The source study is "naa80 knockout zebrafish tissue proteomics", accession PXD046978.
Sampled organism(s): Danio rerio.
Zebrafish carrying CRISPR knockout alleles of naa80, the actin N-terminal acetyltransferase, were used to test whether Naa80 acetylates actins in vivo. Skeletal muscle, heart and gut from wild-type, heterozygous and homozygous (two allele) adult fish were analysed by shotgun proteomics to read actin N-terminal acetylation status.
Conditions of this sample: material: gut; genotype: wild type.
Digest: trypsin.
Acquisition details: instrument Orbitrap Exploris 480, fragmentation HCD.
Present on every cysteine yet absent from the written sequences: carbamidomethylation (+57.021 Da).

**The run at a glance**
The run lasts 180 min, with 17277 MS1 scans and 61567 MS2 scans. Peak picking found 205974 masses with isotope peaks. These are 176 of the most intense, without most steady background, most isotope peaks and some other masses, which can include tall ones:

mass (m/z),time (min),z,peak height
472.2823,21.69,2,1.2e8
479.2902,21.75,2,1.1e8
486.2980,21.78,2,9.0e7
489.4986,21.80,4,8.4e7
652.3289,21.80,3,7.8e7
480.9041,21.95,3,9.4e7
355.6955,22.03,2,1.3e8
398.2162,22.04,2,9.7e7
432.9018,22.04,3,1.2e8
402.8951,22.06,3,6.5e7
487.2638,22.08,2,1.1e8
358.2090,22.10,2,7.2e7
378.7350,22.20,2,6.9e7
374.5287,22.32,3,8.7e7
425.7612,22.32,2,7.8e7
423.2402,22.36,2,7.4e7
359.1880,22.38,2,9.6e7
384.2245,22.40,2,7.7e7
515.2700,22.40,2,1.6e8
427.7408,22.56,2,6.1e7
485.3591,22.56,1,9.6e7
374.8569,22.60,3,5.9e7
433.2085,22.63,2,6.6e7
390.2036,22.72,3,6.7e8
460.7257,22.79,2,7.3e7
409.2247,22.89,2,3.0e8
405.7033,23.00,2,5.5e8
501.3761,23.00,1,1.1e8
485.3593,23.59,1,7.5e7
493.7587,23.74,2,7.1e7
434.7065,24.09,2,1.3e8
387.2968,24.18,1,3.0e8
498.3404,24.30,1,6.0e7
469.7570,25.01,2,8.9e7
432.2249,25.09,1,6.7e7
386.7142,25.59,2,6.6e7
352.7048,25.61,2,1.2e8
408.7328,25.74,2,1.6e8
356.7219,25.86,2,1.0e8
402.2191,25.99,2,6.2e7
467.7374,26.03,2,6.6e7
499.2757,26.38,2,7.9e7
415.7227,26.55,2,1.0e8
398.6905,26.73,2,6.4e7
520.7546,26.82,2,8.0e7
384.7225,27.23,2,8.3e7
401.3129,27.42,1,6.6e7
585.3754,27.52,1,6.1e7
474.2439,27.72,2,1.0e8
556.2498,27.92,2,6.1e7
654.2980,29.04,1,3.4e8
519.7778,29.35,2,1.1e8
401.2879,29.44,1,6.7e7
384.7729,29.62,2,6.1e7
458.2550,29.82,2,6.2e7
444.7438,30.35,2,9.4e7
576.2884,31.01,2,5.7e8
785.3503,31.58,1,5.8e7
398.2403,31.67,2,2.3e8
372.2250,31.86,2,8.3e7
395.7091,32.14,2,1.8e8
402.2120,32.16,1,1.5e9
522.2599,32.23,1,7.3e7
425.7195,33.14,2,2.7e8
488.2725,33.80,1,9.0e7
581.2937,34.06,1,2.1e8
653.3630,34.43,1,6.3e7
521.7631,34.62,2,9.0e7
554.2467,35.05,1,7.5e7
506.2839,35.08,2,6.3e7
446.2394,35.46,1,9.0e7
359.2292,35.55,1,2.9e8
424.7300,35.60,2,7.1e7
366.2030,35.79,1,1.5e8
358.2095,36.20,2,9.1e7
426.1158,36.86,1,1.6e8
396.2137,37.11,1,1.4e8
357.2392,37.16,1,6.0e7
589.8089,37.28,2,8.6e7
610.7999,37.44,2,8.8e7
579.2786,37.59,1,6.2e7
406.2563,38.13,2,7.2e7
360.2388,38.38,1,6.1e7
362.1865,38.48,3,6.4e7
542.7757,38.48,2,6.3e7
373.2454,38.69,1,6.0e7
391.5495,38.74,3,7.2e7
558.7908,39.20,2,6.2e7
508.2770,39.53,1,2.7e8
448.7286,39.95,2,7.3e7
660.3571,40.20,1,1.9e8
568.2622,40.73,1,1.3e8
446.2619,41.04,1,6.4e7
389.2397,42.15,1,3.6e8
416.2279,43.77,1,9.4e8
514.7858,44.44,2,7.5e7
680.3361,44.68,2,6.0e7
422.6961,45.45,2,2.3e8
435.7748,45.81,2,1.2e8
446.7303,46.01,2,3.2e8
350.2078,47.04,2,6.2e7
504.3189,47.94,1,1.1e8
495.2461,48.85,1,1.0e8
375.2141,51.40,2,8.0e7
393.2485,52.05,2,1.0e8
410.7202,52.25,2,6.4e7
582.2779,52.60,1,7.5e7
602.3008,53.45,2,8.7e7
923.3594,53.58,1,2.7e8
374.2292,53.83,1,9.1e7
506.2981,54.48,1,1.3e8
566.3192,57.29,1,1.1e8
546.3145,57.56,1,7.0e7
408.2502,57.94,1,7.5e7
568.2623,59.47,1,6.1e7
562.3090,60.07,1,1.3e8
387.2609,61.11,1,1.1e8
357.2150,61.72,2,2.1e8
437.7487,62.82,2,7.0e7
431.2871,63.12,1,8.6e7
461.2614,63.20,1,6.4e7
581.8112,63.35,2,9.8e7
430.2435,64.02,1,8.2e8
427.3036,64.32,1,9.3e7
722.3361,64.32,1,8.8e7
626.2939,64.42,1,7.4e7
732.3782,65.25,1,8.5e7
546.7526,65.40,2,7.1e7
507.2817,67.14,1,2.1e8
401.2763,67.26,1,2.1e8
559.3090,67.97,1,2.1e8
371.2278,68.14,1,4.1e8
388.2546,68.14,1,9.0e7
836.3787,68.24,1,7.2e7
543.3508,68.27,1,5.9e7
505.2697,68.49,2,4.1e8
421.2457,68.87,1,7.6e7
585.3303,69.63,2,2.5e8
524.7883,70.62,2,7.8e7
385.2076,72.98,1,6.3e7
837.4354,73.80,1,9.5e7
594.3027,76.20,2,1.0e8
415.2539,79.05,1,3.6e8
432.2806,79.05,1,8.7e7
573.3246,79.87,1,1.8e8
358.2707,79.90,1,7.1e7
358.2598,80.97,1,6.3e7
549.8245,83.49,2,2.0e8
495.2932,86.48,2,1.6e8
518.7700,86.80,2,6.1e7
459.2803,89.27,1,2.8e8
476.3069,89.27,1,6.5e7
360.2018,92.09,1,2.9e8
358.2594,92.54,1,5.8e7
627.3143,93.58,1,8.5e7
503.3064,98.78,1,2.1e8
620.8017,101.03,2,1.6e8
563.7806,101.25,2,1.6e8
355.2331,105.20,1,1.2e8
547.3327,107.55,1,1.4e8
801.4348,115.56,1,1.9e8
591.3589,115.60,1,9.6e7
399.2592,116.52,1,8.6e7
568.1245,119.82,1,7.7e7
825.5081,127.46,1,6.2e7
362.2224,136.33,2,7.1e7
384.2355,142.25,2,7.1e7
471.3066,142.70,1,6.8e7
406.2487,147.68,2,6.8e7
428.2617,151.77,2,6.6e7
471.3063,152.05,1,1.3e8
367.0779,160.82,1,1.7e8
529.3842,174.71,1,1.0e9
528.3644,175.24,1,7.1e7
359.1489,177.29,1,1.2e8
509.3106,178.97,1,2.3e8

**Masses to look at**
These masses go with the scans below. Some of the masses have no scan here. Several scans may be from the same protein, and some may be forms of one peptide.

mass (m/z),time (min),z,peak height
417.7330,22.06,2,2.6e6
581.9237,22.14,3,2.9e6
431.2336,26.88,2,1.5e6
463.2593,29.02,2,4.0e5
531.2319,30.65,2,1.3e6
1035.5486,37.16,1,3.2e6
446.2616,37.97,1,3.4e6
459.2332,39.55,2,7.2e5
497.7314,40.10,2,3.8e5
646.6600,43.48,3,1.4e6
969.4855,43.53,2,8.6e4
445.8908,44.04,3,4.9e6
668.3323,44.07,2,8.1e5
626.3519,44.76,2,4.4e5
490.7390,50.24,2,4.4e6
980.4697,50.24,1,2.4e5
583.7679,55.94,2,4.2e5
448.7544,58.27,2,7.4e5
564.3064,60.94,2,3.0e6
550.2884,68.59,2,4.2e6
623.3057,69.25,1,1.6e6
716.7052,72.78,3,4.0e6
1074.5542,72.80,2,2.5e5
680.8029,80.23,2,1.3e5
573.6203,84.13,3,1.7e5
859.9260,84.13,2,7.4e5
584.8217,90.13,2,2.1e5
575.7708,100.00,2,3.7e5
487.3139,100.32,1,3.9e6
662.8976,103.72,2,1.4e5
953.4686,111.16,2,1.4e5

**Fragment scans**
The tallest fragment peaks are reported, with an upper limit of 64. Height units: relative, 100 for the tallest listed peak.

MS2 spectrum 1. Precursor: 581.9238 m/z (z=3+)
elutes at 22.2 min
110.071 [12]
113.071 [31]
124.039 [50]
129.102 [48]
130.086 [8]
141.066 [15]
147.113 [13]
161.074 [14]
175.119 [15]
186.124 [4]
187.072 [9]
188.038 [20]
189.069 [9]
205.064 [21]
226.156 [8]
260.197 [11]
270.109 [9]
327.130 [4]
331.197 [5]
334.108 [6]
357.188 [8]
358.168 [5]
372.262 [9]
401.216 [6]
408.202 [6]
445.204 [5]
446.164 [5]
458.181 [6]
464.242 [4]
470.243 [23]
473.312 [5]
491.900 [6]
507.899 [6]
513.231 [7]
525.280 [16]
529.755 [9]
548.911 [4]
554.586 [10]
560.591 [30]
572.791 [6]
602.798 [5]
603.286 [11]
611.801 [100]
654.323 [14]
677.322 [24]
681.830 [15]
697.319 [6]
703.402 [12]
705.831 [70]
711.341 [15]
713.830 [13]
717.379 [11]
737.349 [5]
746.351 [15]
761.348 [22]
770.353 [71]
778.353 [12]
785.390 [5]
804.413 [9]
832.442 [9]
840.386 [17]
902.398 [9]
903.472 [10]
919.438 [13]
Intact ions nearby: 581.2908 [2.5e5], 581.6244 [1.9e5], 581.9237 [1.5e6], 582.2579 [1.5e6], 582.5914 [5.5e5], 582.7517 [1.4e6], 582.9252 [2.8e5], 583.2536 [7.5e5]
First choice: GM(+15.99)EGMGPEHSSARPER (confidence 0.90)
Peak assignments: 110.071 imm. H | 141.066 b2-CH4SO | 161.074 int(GM-CO) | 175.119 y1 | 187.072 int(EG) | 189.069 int(GM) | 205.064 b2 | 270.109 b3-CH4SO | 327.130 b4-CH4SO | 334.108 b3 | 401.216 y3 | 470.243 y8^2+ | 560.591 prec-CH4SO^3+ | 602.798 y11-H2O^2+ | 603.286 y11-NH3^2+ | 611.801 y11^2+ | 677.322 y12^2+ | 697.319 y13-NH3^2+ | 705.831 y13^2+ | 761.348 y14-H2O^2+ | 770.353 y14^2+ | 785.390 y7-NH3

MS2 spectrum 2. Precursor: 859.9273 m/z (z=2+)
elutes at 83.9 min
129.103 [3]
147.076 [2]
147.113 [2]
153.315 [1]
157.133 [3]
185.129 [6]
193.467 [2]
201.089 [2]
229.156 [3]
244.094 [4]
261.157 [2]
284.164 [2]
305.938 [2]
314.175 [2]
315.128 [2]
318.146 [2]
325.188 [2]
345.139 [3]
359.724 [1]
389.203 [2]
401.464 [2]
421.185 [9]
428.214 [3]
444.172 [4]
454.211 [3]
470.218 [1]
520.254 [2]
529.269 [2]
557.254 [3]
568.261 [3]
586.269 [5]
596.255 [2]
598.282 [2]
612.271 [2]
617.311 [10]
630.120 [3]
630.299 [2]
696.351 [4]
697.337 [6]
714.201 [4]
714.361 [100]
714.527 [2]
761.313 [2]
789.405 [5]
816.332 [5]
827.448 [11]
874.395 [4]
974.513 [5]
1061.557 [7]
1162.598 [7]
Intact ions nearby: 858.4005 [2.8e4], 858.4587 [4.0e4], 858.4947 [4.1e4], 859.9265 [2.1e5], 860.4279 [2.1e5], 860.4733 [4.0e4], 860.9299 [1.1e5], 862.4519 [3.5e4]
First choice: IAENETSFLPPVCNK (confidence 0.99)
Peak assignments: 129.103 y1-H2O | 147.113 y1 | 157.133 a2 | 185.129 b2 | 201.089 int(AE) | 244.094 int(EN) | 261.157 y2 | 314.175 b3 | 345.139 int(NET) | 421.185 y3 | 428.214 b4 | 444.172 int(AENE) | 454.211 int(PPVC) | 520.254 y4 | 557.254 b5 | 568.261 int(PPVCN) | 617.311 y5 | 697.337 y6-NH3 | 714.361 y6 | 827.448 y7 | 874.395 b8-H2O | 974.513 y8 | 1061.557 y9 | 1162.598 y10

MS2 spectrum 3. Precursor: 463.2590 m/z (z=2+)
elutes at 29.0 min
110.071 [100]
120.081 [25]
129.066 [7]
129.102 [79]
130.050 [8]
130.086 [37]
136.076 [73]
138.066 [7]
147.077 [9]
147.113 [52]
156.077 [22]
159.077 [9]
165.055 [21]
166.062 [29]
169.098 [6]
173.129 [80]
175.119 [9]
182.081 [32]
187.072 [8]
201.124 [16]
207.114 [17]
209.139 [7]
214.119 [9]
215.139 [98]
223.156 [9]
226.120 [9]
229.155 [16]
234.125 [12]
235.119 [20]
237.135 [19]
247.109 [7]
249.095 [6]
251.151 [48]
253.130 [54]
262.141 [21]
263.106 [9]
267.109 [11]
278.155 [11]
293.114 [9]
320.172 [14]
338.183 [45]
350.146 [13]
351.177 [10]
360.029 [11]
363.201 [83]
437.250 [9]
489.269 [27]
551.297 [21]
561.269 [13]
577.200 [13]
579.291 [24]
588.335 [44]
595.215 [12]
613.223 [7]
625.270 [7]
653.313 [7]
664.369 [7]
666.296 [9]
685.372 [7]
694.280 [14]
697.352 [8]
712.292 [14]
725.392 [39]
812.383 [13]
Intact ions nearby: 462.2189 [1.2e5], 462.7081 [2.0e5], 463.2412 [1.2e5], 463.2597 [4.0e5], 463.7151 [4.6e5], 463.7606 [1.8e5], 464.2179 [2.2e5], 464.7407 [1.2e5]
First choice: SLHVNIDK (confidence 0.99)
Peak assignments: 110.071 imm. H | 129.102 y1-H2O | 130.086 y1-NH3 | 147.113 y1 | 173.129 a2 | 201.124 b2 | 262.141 y2 | 320.172 b3-H2O | 338.183 b3 | 351.177 int(HVN) | 363.201 y6^2+ | 437.250 b4 | 489.269 y4 | 551.297 b5 | 588.335 y5 | 664.369 b6 | 725.392 y6

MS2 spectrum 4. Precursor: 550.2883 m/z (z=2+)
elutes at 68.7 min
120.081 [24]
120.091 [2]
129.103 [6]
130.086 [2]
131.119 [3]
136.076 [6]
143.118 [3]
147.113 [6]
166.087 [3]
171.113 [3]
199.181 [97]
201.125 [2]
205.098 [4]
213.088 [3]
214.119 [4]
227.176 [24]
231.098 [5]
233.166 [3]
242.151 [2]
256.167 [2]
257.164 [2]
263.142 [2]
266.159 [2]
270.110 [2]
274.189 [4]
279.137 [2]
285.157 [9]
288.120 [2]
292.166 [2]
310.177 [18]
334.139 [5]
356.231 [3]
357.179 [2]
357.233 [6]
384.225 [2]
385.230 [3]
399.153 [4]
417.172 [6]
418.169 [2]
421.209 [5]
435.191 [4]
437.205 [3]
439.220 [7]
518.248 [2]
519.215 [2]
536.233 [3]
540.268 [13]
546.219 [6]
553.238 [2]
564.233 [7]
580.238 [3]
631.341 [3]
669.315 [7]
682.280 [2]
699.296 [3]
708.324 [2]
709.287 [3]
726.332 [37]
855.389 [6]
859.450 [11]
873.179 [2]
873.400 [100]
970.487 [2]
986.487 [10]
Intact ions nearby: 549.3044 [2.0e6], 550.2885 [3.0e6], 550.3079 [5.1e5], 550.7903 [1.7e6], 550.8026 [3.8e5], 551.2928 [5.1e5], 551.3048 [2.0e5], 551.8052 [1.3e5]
First choice: LIFGETEYK (confidence 0.99)
Peak assignments: 120.081 imm. F | 129.103 y1-H2O | 130.086 y1-NH3 | 136.076 imm. Y | 147.113 y1 | 199.181 a2 | 205.098 int(FG) | 213.088 int(ET-H2O) | 227.176 b2 | 231.098 int(ET) | 270.110 int(GET-H2O) | 288.120 int(GET) | 292.166 y2-H2O | 310.177 y2 | 334.139 int(FGE) | 356.231 b3-H2O | 421.209 y3-H2O | 435.191 int(FGET) | 437.205 y7^2+ | 439.220 y3 | 540.268 y4 | 669.315 y5 | 708.324 y6-H2O | 726.332 y6 | 855.389 y7-H2O | 873.400 y7 | 986.487 y8

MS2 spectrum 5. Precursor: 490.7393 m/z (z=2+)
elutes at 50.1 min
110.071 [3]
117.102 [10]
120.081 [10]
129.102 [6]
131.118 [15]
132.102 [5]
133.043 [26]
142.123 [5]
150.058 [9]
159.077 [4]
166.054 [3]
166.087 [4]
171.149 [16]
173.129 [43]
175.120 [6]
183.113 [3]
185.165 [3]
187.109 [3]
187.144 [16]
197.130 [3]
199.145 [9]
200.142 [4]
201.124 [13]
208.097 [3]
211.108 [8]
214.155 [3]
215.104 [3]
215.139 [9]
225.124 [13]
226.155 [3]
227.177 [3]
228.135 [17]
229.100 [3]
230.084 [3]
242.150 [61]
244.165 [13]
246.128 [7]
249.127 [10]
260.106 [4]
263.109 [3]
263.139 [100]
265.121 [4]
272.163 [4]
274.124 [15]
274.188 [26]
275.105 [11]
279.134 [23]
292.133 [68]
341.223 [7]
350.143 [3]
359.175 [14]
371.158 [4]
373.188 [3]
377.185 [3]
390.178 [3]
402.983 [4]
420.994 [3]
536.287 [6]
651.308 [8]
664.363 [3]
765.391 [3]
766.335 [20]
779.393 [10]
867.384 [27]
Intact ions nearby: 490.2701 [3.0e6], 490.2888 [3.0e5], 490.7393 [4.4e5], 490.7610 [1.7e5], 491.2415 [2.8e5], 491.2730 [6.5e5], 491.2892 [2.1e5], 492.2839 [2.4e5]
First choice: ITDDFDVR (confidence 0.99)
Peak assignments: 120.081 imm. F | 175.120 y1 | 187.144 a2 | 197.130 b2-H2O | 215.139 b2 | 274.188 y2 | 536.287 y4 | 651.308 y5 | 766.335 y6 | 867.384 y7

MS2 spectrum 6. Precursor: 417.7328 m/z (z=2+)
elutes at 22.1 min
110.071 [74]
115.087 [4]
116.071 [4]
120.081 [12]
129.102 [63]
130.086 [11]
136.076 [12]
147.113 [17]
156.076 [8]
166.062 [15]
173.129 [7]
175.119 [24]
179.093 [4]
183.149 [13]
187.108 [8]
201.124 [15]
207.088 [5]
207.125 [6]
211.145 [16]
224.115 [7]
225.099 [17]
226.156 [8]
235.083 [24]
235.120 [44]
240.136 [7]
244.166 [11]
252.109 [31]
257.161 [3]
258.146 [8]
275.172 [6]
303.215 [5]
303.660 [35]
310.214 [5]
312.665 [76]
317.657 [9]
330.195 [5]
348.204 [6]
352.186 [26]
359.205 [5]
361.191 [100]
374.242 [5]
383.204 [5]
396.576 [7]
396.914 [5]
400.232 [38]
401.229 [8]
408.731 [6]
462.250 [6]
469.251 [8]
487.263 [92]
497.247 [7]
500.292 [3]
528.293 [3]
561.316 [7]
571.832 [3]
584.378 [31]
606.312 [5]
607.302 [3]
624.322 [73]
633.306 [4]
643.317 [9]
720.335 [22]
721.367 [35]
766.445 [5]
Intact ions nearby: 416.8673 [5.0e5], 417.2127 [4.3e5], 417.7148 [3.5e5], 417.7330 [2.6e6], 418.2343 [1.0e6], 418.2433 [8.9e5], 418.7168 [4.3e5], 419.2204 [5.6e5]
First choice: IPHSPQR (confidence 0.99)
Peak assignments: 110.071 imm. H | 175.119 y1 | 183.149 a2 | 207.088 int(HS-H2O) | 207.125 int(PH-CO) | 211.145 b2 | 225.099 int(HS) | 235.120 int(PH) | 303.660 y5-H2O^2+ | 312.665 y5^2+ | 330.195 b3-H2O | 348.204 b3 | 352.186 y6-H2O^2+ | 361.191 y6^2+ | 383.204 y3-NH3 | 400.232 y3 | 408.731 prec-H2O^2+ | 469.251 y4-H2O | 487.263 y4 | 606.312 y5-H2O | 607.302 y5-NH3 | 624.322 y5 | 643.317 b6-NH3

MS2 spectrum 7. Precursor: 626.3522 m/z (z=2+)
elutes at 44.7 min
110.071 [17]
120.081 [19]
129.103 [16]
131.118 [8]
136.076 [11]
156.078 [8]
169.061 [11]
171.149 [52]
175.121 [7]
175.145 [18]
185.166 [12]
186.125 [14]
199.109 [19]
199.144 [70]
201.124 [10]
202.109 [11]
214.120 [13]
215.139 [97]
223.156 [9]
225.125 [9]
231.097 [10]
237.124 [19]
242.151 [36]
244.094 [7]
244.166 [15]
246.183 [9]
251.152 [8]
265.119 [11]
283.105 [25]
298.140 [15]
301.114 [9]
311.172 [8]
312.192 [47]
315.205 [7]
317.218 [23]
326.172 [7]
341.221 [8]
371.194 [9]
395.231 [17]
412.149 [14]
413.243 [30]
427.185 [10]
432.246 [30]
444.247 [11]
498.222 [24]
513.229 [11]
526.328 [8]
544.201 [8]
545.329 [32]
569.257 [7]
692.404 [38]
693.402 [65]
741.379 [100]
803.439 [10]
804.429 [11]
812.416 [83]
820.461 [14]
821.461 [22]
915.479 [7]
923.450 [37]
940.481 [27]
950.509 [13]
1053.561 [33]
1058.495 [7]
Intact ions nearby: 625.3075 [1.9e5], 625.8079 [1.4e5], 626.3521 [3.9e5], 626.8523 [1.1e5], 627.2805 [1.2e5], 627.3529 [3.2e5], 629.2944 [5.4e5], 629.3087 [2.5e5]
First choice: VVIQAPAEEAPK (confidence 0.99)
Peak assignments: 129.103 y1-H2O | 171.149 a2 | 199.144 b2 | 244.166 y2 | 298.140 int(PAE) | 315.205 y3 | 341.221 int(VIQ) | 371.194 y7^2+ | 427.185 int(PAEE) | 444.247 y4 | 498.222 int(PAEEA) | 741.379 y7 | 812.416 y8 | 923.450 y9-NH3 | 940.481 y9 | 1053.561 y10

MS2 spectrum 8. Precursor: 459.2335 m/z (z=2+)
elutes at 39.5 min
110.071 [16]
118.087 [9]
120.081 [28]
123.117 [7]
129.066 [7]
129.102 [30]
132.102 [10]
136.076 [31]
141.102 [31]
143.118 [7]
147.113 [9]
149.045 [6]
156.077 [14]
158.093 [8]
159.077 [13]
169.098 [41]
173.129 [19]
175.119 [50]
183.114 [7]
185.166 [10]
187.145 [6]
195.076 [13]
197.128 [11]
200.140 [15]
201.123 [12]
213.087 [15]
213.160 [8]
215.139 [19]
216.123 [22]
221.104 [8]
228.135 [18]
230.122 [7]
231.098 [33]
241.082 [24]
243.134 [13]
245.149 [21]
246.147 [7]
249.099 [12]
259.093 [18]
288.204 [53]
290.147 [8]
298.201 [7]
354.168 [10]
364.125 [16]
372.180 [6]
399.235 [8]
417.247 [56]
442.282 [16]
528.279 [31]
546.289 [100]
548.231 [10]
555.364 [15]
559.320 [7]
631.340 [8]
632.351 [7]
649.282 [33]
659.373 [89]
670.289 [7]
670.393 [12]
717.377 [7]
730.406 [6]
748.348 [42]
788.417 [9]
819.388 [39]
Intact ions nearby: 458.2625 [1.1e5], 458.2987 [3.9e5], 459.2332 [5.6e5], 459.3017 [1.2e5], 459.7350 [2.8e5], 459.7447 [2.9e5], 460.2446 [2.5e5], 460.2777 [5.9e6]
First choice: EELEELR (confidence 0.95)
Peak assignments: 158.093 y1-NH3 | 175.119 y1 | 231.098 a2 | 241.082 b2-H2O | 259.093 b2 | 288.204 y2 | 354.168 b3-H2O | 372.180 b3 | 399.235 y3-H2O | 417.247 y3 | 528.279 y4-H2O | 546.289 y4 | 659.373 y5 | 788.417 y6

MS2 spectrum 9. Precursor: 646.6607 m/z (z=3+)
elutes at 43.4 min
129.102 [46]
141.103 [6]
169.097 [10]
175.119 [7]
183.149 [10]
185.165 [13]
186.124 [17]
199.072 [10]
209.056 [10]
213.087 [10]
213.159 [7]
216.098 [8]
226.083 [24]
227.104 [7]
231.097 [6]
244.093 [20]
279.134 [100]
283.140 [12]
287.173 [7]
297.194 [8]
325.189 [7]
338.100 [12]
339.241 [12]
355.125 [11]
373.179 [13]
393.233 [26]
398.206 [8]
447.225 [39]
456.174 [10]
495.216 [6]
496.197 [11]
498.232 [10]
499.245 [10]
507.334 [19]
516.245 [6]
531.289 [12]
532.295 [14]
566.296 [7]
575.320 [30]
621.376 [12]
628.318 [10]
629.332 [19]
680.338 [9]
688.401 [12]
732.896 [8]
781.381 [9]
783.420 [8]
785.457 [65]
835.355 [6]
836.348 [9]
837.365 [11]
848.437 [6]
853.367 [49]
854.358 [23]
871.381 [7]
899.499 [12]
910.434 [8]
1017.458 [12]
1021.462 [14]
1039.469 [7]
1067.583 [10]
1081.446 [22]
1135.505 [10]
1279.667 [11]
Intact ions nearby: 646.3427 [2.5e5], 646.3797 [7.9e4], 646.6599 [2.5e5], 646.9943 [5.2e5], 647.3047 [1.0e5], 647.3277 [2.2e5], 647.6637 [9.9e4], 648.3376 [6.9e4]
First choice: ENETGKPDPANPIKPAPY (confidence 0.99)
Peak assignments: 141.103 int(PA-CO) | 169.097 int(PA) | 186.124 int(GK) | 213.087 int(PD) | 216.098 a2 | 226.083 b2-H2O | 231.097 int(ET) | 244.093 b2 | 279.134 y2 | 283.140 int(PAN) | 287.173 int(TGK) | 297.194 int(KPA) | 325.189 int(NPI) | 339.241 int(PIK) | 355.125 b3-H2O | 393.233 y7^2+ | 398.206 int(GKPD) | 447.225 y4 | 456.174 b4-H2O | 495.216 int(PDPAN) | 575.320 y5 | 621.376 int(PANPIK) | 688.401 y6 | 732.896 y14^2+ | 783.420 y15^2+ | 785.457 y7 | 853.367 b8-H2O | 854.358 b8-NH3 | 871.381 b8 | 899.499 y8 | 1021.462 b10-H2O | 1039.469 b10 | 1067.583 y10 | 1135.505 b11-H2O | 1279.667 y12

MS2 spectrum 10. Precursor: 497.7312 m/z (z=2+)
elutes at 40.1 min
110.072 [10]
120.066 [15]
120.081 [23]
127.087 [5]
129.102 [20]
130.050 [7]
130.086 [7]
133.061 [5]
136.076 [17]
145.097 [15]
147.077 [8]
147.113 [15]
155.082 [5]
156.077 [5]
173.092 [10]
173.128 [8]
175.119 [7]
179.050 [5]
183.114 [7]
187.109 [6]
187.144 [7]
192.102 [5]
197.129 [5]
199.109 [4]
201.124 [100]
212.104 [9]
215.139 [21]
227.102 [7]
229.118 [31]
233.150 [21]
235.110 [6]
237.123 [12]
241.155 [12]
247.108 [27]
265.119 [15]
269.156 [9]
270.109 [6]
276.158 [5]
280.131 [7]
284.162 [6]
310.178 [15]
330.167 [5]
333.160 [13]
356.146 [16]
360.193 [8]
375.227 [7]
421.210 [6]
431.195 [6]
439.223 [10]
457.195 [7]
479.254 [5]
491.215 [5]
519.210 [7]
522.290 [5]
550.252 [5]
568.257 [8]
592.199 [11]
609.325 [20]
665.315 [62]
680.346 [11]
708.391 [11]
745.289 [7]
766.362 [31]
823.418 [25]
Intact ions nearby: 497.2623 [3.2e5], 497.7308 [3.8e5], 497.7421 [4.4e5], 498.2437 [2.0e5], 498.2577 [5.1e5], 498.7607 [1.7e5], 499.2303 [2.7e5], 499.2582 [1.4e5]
First choice: NM(+15.99)ENSVAIT (confidence 0.50); or another sequence or form (confidence 0.50)
Peak assignments: 120.066 y1 | 215.139 y2-H2O | 233.150 y2 | 592.199 b5 | 745.289 b7-NH3

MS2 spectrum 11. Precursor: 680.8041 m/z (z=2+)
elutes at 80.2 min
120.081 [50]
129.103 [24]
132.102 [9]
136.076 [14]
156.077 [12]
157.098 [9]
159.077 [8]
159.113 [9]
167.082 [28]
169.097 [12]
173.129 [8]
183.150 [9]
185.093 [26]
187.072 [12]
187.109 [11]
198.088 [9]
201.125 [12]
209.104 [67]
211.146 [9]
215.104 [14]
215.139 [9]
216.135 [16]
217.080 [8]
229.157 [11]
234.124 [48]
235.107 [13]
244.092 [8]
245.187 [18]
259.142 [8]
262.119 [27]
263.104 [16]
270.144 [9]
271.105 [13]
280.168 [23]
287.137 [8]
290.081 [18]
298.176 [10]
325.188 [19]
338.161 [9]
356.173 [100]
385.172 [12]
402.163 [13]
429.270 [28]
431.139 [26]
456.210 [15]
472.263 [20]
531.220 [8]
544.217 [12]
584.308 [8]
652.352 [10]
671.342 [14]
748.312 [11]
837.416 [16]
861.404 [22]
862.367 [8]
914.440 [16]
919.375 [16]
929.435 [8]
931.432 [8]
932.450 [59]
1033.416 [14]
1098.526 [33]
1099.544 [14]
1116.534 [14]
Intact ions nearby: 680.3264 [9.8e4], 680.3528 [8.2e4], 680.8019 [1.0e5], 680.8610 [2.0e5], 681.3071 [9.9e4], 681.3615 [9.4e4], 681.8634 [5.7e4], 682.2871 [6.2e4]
First choice: VDLNGNGFICDH (confidence 0.98)
Peak assignments: 120.081 imm. F | 156.077 y1 | 187.109 a2 | 215.104 b2 | 271.105 y2 | 431.139 y3 | 544.217 y4 | 748.312 y6 | 862.367 y7 | 919.375 y8 | 1033.416 y9

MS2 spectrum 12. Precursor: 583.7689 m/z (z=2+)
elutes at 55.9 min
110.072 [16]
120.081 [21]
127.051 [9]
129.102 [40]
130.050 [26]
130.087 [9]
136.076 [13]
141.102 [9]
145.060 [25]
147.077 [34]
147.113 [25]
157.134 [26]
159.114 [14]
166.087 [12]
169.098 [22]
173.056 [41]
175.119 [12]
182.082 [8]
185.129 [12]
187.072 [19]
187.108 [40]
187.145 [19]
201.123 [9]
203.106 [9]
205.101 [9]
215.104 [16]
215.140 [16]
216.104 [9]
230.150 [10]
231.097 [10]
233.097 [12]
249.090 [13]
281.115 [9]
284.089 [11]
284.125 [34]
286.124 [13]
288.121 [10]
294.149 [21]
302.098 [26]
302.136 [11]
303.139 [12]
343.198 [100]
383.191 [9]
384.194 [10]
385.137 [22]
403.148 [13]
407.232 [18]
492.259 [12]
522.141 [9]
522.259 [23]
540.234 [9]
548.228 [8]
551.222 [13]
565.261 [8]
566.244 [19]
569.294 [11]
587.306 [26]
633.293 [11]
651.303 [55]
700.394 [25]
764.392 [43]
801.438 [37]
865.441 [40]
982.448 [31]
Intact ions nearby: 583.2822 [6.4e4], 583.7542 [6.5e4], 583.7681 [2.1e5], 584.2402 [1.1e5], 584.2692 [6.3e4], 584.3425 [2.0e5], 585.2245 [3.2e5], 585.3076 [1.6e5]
First choice: DGETLEDLM(+15.99)K (confidence 0.99)
Peak assignments: 129.102 y1-H2O | 130.087 y1-NH3 | 145.060 a2 | 147.113 y1 | 173.056 b2 | 230.150 y2-CH4SO | 284.089 b3-H2O | 288.121 int(GET) | 294.149 y2 | 302.098 b3 | 385.137 b4-H2O | 403.148 b4 | 407.232 y3 | 522.259 y4 | 587.306 y5-CH4SO | 633.293 y5-H2O | 651.303 y5 | 764.392 y6 | 801.438 y7-CH4SO | 865.441 y7

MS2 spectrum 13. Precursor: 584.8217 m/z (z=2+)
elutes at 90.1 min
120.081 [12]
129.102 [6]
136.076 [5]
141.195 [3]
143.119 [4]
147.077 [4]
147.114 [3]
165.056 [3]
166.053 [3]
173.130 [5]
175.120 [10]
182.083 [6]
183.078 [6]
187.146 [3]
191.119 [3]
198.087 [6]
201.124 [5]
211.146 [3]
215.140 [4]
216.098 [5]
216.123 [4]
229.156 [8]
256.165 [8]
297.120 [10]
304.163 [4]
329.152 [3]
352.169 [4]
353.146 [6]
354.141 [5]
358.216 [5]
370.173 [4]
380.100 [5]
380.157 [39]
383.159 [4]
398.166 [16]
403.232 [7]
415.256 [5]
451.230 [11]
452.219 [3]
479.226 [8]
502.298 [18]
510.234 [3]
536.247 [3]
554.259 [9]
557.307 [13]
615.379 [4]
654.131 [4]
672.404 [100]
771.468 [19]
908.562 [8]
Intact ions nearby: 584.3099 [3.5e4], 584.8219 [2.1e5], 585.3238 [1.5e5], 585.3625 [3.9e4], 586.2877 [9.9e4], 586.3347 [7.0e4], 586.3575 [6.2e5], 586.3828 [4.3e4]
First choice: (-17.03)-QANTVGLVVER (confidence 0.99)
Peak assignments: 173.130 int(TV-CO) | 175.120 y1 | 183.078 b2 | 198.087 int(NT-H2O) | 201.124 int(TV) | 216.098 int(NT) | 297.120 b3 | 304.163 y2 | 370.173 a4 | 380.157 b4-H2O | 398.166 b4 | 403.232 y3 | 479.226 b5-H2O | 502.298 y4 | 536.247 b6-H2O | 554.259 b6 | 615.379 y5 | 672.404 y6 | 771.468 y7

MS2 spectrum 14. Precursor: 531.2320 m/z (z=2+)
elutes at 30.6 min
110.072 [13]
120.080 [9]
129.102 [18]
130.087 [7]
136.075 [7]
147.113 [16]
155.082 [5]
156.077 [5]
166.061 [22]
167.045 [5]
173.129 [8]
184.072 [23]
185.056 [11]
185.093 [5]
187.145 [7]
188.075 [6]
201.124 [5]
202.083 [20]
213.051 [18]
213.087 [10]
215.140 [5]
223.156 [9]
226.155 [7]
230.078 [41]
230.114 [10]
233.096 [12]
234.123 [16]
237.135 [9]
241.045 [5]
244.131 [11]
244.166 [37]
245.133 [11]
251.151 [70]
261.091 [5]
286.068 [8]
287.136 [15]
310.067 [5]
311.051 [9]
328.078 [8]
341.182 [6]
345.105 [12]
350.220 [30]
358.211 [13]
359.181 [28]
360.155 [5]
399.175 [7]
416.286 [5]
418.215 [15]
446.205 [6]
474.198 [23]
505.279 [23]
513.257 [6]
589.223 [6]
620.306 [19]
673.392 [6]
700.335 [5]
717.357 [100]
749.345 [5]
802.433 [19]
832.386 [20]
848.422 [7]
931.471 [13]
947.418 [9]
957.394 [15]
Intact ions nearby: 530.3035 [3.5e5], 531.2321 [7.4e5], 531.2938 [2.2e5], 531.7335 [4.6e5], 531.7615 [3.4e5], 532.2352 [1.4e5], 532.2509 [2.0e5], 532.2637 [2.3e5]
First choice: NDDPDFNPK (confidence 0.99)
Peak assignments: 120.080 imm. F | 129.102 y1-H2O | 130.087 y1-NH3 | 147.113 y1 | 185.093 int(DP-CO) | 202.083 a2 | 213.051 b2-NH3 | 213.087 int(DP) | 226.155 y2-H2O | 230.078 b2 | 244.166 y2 | 328.078 b3-NH3 | 341.182 y3-NH3 | 345.105 b3 | 358.211 y3 | 359.181 y6^2+ | 360.155 int(PDF) | 474.198 int(PDFN) | 505.279 y4 | 620.306 y5 | 700.335 y6-NH3 | 717.357 y6 | 832.386 y7 | 947.418 y8

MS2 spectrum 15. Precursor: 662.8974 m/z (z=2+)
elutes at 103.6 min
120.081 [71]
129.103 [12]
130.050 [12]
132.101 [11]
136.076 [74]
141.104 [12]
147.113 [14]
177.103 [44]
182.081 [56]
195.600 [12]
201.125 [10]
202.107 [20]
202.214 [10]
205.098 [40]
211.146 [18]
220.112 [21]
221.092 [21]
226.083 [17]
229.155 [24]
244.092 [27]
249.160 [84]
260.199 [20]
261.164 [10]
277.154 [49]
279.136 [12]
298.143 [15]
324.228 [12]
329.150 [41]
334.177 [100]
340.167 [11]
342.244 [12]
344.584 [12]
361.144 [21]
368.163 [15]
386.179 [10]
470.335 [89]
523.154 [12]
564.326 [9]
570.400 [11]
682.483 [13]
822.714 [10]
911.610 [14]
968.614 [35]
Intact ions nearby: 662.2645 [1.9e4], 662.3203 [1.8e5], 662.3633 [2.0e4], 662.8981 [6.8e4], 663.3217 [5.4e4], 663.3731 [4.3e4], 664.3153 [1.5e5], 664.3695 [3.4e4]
First choice: ENLGTQLVPIIK (confidence 0.99)
Peak assignments: 129.103 y1-H2O | 147.113 y1 | 226.083 b2-H2O | 244.092 b2 | 260.199 y2 | 470.335 y4 | 682.483 y6 | 911.610 y8 | 968.614 y9

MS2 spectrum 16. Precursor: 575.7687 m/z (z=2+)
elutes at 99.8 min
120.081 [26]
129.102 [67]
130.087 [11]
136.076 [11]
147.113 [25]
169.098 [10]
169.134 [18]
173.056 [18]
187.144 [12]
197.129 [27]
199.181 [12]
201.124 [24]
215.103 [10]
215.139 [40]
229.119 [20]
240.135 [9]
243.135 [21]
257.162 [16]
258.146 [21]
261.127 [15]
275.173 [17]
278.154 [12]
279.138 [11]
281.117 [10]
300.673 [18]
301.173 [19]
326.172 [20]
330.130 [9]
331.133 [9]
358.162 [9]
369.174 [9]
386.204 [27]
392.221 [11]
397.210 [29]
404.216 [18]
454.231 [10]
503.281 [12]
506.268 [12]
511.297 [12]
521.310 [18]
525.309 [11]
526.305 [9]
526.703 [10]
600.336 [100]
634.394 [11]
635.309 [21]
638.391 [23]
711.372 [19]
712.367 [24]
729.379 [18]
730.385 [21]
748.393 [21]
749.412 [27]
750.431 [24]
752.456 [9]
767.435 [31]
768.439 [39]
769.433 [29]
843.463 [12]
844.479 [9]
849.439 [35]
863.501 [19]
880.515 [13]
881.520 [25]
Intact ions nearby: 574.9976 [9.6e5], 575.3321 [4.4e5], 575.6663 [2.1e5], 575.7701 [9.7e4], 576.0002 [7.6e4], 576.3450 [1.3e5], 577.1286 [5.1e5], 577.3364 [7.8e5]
Against scan 12, this peptide measures about 16.00 Da lighter. The peaks in common include that scan's b2 and y1. Shifted by that mass: scan 12's y2 to 278.154, y4 to 506.268, y5 to 635.309, y6 to 748.393, y7 to 849.439.
First choice: DGETLEDLMK (confidence 0.99)
Peak assignments: 129.102 y1-H2O | 130.087 y1-NH3 | 147.113 y1 | 173.056 b2 | 261.127 y2-NH3 | 278.154 y2 | 506.268 y4 | 635.309 y5 | 730.385 y6-H2O | 748.393 y6 | 849.439 y7

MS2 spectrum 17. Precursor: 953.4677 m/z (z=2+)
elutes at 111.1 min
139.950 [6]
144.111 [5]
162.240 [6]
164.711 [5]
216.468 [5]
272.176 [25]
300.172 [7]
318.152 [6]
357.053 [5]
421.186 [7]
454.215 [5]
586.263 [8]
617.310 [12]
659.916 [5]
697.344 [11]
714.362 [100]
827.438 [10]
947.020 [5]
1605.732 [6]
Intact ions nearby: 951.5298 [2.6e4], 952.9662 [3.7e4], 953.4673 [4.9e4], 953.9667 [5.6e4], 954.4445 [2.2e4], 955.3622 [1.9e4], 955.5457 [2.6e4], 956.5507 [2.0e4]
First choice: WIAENETSFLPPVCNK via the M+1 peak (confidence 0.90)
Peak assignments: 272.176 a2 | 300.172 b2 | 421.186 y3 | 454.215 int(PPVC) | 617.310 y5 | 697.344 y6-NH3 | 714.362 y6 | 827.438 y7

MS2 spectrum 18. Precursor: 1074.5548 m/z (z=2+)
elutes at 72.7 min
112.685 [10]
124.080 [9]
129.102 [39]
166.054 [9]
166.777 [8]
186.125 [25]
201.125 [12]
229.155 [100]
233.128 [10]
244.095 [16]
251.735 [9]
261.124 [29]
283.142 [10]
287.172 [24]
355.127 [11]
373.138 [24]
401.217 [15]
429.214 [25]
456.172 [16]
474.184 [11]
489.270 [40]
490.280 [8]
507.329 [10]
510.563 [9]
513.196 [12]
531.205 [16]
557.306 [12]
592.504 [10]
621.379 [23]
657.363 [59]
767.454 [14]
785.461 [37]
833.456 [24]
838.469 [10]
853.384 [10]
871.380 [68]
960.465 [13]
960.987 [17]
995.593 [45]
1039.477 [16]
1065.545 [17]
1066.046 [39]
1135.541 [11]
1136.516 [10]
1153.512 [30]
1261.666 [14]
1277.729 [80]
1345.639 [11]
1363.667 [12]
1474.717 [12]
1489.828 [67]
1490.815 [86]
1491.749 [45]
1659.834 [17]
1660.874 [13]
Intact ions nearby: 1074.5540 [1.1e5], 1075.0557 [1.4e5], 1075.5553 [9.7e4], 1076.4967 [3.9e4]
Against scan 9, this peptide measures about 210.13 Da heavier. The peaks in common include that scan's b2, b8 and b10. Shifted by that mass: scan 9's y2 to 489.270 (y4 here), y4 to 657.363 (y6 here), y5 to 785.461 (y7 here), y7 to 995.593 (y9 here), y10 to 1277.729 (y12 here).
First choice: ENETGKPDPANPIKPAPYPL (confidence 0.99)
Peak assignments: 186.125 int(GK) | 229.155 y2 | 233.128 int(PY-CO) | 244.095 b2 | 261.124 int(PY) | 283.142 int(PAN) | 287.172 int(TGK) | 355.127 b3-H2O | 373.138 b3 | 429.214 int(PAPY) | 456.172 b4-H2O | 474.184 b4 | 489.270 y4 | 507.329 int(PIKPA) | 513.196 b5-H2O | 531.205 b5 | 657.363 y6 | 785.461 y7 | 871.380 b8 | 995.593 y9 | 1039.477 b10 | 1065.545 prec-H2O^2+ | 1066.046 prec-NH3^2+ | 1153.512 b11 | 1277.729 y12 | 1345.639 b13-H2O | 1363.667 b13 | 1474.717 b14-NH3 | 1489.828 y14 | 1491.749 b14 | 1659.834 b16

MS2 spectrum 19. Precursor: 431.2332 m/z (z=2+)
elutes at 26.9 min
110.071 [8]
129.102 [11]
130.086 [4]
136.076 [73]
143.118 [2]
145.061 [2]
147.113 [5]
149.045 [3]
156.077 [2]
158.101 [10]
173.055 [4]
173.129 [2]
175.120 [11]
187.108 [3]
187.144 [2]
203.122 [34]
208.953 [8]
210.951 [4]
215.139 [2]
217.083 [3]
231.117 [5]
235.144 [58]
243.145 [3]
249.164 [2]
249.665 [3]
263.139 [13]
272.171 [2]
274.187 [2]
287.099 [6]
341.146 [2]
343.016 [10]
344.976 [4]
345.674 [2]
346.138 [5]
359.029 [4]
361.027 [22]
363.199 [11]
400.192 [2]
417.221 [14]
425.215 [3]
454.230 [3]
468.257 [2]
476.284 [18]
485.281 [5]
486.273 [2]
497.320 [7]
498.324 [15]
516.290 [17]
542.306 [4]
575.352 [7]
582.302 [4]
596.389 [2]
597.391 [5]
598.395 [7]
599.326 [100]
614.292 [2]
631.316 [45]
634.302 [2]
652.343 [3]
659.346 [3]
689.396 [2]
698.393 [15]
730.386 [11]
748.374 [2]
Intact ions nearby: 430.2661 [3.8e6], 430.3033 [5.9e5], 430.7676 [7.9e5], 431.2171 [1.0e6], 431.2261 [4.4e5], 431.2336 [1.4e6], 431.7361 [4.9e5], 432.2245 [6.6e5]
First choice: YVGGPNVR (confidence 0.99)
Peak assignments: 136.076 imm. Y | 175.120 y1 | 235.144 a2 | 243.145 y4^2+ | 263.139 b2 | 274.187 y2 | 468.257 y4-NH3 | 485.281 y4 | 542.306 y5 | 582.302 y6-NH3 | 599.326 y6 | 698.393 y7

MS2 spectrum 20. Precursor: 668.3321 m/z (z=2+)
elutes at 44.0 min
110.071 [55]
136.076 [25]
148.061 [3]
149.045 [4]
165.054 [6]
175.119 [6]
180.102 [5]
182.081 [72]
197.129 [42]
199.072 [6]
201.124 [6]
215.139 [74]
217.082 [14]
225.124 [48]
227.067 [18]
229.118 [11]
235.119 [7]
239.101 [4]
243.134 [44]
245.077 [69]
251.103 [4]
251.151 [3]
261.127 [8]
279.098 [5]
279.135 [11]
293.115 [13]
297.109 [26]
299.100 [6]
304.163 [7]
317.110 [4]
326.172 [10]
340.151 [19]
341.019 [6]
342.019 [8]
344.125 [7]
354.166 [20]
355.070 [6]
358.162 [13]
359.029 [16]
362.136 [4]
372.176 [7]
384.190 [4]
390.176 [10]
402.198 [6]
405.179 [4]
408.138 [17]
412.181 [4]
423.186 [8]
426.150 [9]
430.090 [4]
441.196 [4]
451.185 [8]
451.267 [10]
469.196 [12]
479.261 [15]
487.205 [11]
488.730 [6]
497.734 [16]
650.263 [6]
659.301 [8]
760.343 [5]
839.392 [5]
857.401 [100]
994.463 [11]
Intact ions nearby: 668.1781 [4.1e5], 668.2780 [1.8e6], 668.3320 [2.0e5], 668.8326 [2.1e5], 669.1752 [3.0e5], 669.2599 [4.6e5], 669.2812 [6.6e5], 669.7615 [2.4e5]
First choice: DLLHPTPEEER (confidence 0.99)
Peak assignments: 110.071 imm. H | 175.119 y1 | 201.124 a2 | 229.118 b2 | 304.163 y2 | 451.267 a4 | 479.261 b4 | 488.730 y8-H2O^2+ | 497.734 y8^2+ | 659.301 y5 | 760.343 y6 | 839.392 y7-H2O | 857.401 y7 | 994.463 y8

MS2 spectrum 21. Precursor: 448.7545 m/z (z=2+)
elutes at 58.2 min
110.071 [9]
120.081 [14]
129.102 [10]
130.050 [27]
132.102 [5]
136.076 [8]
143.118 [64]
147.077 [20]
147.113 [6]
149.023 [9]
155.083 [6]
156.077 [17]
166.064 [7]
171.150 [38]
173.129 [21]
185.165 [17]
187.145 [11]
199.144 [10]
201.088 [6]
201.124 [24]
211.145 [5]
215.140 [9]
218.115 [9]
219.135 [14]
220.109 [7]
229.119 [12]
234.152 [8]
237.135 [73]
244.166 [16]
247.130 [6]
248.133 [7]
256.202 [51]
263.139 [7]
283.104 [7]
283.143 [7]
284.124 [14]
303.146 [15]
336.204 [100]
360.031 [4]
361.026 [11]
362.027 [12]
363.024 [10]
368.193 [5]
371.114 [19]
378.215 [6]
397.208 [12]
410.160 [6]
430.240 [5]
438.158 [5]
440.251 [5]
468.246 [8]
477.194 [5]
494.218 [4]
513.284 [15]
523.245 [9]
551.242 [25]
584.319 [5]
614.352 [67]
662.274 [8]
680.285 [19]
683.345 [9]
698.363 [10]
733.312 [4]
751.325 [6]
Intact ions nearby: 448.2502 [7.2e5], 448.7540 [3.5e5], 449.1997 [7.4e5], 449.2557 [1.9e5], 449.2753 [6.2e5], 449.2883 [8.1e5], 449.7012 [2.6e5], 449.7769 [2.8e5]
First choice: VVNAPIFH (confidence 0.80); or another sequence or form (confidence 0.20)
Peak assignments: 110.071 imm. H | 120.081 imm. F | 156.077 y1 | 171.150 a2 | 199.144 b2 | 303.146 y2 | 513.284 y4 | 584.319 y5 | 698.363 y6

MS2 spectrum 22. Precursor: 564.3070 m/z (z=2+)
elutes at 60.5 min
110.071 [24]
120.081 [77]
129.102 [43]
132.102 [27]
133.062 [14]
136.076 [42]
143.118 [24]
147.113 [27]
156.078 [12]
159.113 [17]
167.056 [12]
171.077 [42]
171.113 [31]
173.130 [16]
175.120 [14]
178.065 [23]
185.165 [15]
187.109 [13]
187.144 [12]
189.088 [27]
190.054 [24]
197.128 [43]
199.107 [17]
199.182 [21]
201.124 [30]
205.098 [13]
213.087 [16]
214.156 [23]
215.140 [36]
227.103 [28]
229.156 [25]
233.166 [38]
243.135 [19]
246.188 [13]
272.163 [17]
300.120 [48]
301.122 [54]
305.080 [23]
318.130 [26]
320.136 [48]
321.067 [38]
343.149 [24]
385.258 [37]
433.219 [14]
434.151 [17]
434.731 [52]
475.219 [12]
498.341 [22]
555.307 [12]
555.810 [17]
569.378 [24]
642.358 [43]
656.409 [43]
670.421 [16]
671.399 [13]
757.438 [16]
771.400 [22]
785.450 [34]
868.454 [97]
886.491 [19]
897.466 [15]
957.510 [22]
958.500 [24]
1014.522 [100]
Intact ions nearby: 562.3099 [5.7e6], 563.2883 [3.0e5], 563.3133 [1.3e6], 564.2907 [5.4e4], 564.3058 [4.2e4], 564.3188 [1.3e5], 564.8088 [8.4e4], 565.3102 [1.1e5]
First choice: IGGDESALPLR (confidence 0.99)
Peak assignments: 143.118 a2 | 171.113 b2 | 175.120 y1 | 272.163 int(SAL) | 385.258 y3 | 498.341 y4 | 555.307 prec-H2O^2+ | 569.378 y5 | 656.409 y6 | 785.450 y7 | 957.510 y9 | 1014.522 y10

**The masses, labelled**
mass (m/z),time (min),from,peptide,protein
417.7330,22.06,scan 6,IPHSPQR,haao
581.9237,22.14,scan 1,GM(+15.99)EGMGPEHSSARPER,ogdha
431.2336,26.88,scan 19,YVGGPNVR,haao
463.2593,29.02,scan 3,SLHVNIDK,haao
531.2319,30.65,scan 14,NDDPDFNPK,ogdha
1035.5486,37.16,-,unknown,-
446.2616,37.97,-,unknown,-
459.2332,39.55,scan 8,EELEELR,pls3
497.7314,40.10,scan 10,NM(+15.99)ENSVAIT (uncertain),"ogdha, if the peptide is right"
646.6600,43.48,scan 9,ENETGKPDPANPIKPAPY,haao
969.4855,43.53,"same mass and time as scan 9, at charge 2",ENETGKPDPANPIKPAPY,haao
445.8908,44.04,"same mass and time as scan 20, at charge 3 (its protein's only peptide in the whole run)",DLLHPTPEEER,rps27.1 (rests on one peptide)
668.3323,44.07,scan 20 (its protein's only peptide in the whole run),DLLHPTPEEER,rps27.1 (rests on one peptide)
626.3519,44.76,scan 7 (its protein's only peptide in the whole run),VVIQAPAEEAPK,slc52a2 (rests on one peptide)
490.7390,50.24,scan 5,ITDDFDVR,ogdha
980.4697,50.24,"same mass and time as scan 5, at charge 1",ITDDFDVR,ogdha
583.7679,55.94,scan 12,DGETLEDLM(+15.99)K,pls3
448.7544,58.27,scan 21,VVNAPIFH (uncertain),"ogdha, if the peptide is right"
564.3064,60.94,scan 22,IGGDESALPLR,ogdha
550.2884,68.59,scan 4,LIFGETEYK,haao
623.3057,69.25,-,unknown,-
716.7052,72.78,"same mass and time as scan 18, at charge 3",ENETGKPDPANPIKPAPYPL,haao
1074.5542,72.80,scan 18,ENETGKPDPANPIKPAPYPL,haao
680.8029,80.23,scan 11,VDLNGNGFICDH,pls3
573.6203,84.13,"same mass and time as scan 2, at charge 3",IAENETSFLPPVCNK,haao
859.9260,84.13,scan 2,IAENETSFLPPVCNK,haao
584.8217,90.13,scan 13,(-17.03)-QANTVGLVVER,a variant or close relative of haao
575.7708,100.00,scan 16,DGETLEDLMK,pls3
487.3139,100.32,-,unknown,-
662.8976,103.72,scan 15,ENLGTQLVPIIK,haao
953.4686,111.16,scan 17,WIAENETSFLPPVCNK via the M+1 peak,haao

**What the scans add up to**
- Scans 1, 5, 14 and 22: 4 peptides of 2-oxoglutarate dehydrogenase complex component E1 (ogdha, A0A8M2BJT5). These scans cover residues 226-236, 814-829 and 835-851 of its 1054 residues. Scans 10 and 21 may belong here too.
- Scans 2, 3, 4, 6, 9, 13, 15, 17, 18 and 19: 10 peptides of 3-hydroxyanthranilate 3,4-dioxygenase (haao, Q5U3F8) or of its close relatives.
- Scans 8, 11, 12 and 16: 3 peptides of Plastin-3 (pls3, Q6DG81). These scans cover residues 8-14, 20-31 and 253-262 of its 627 residues.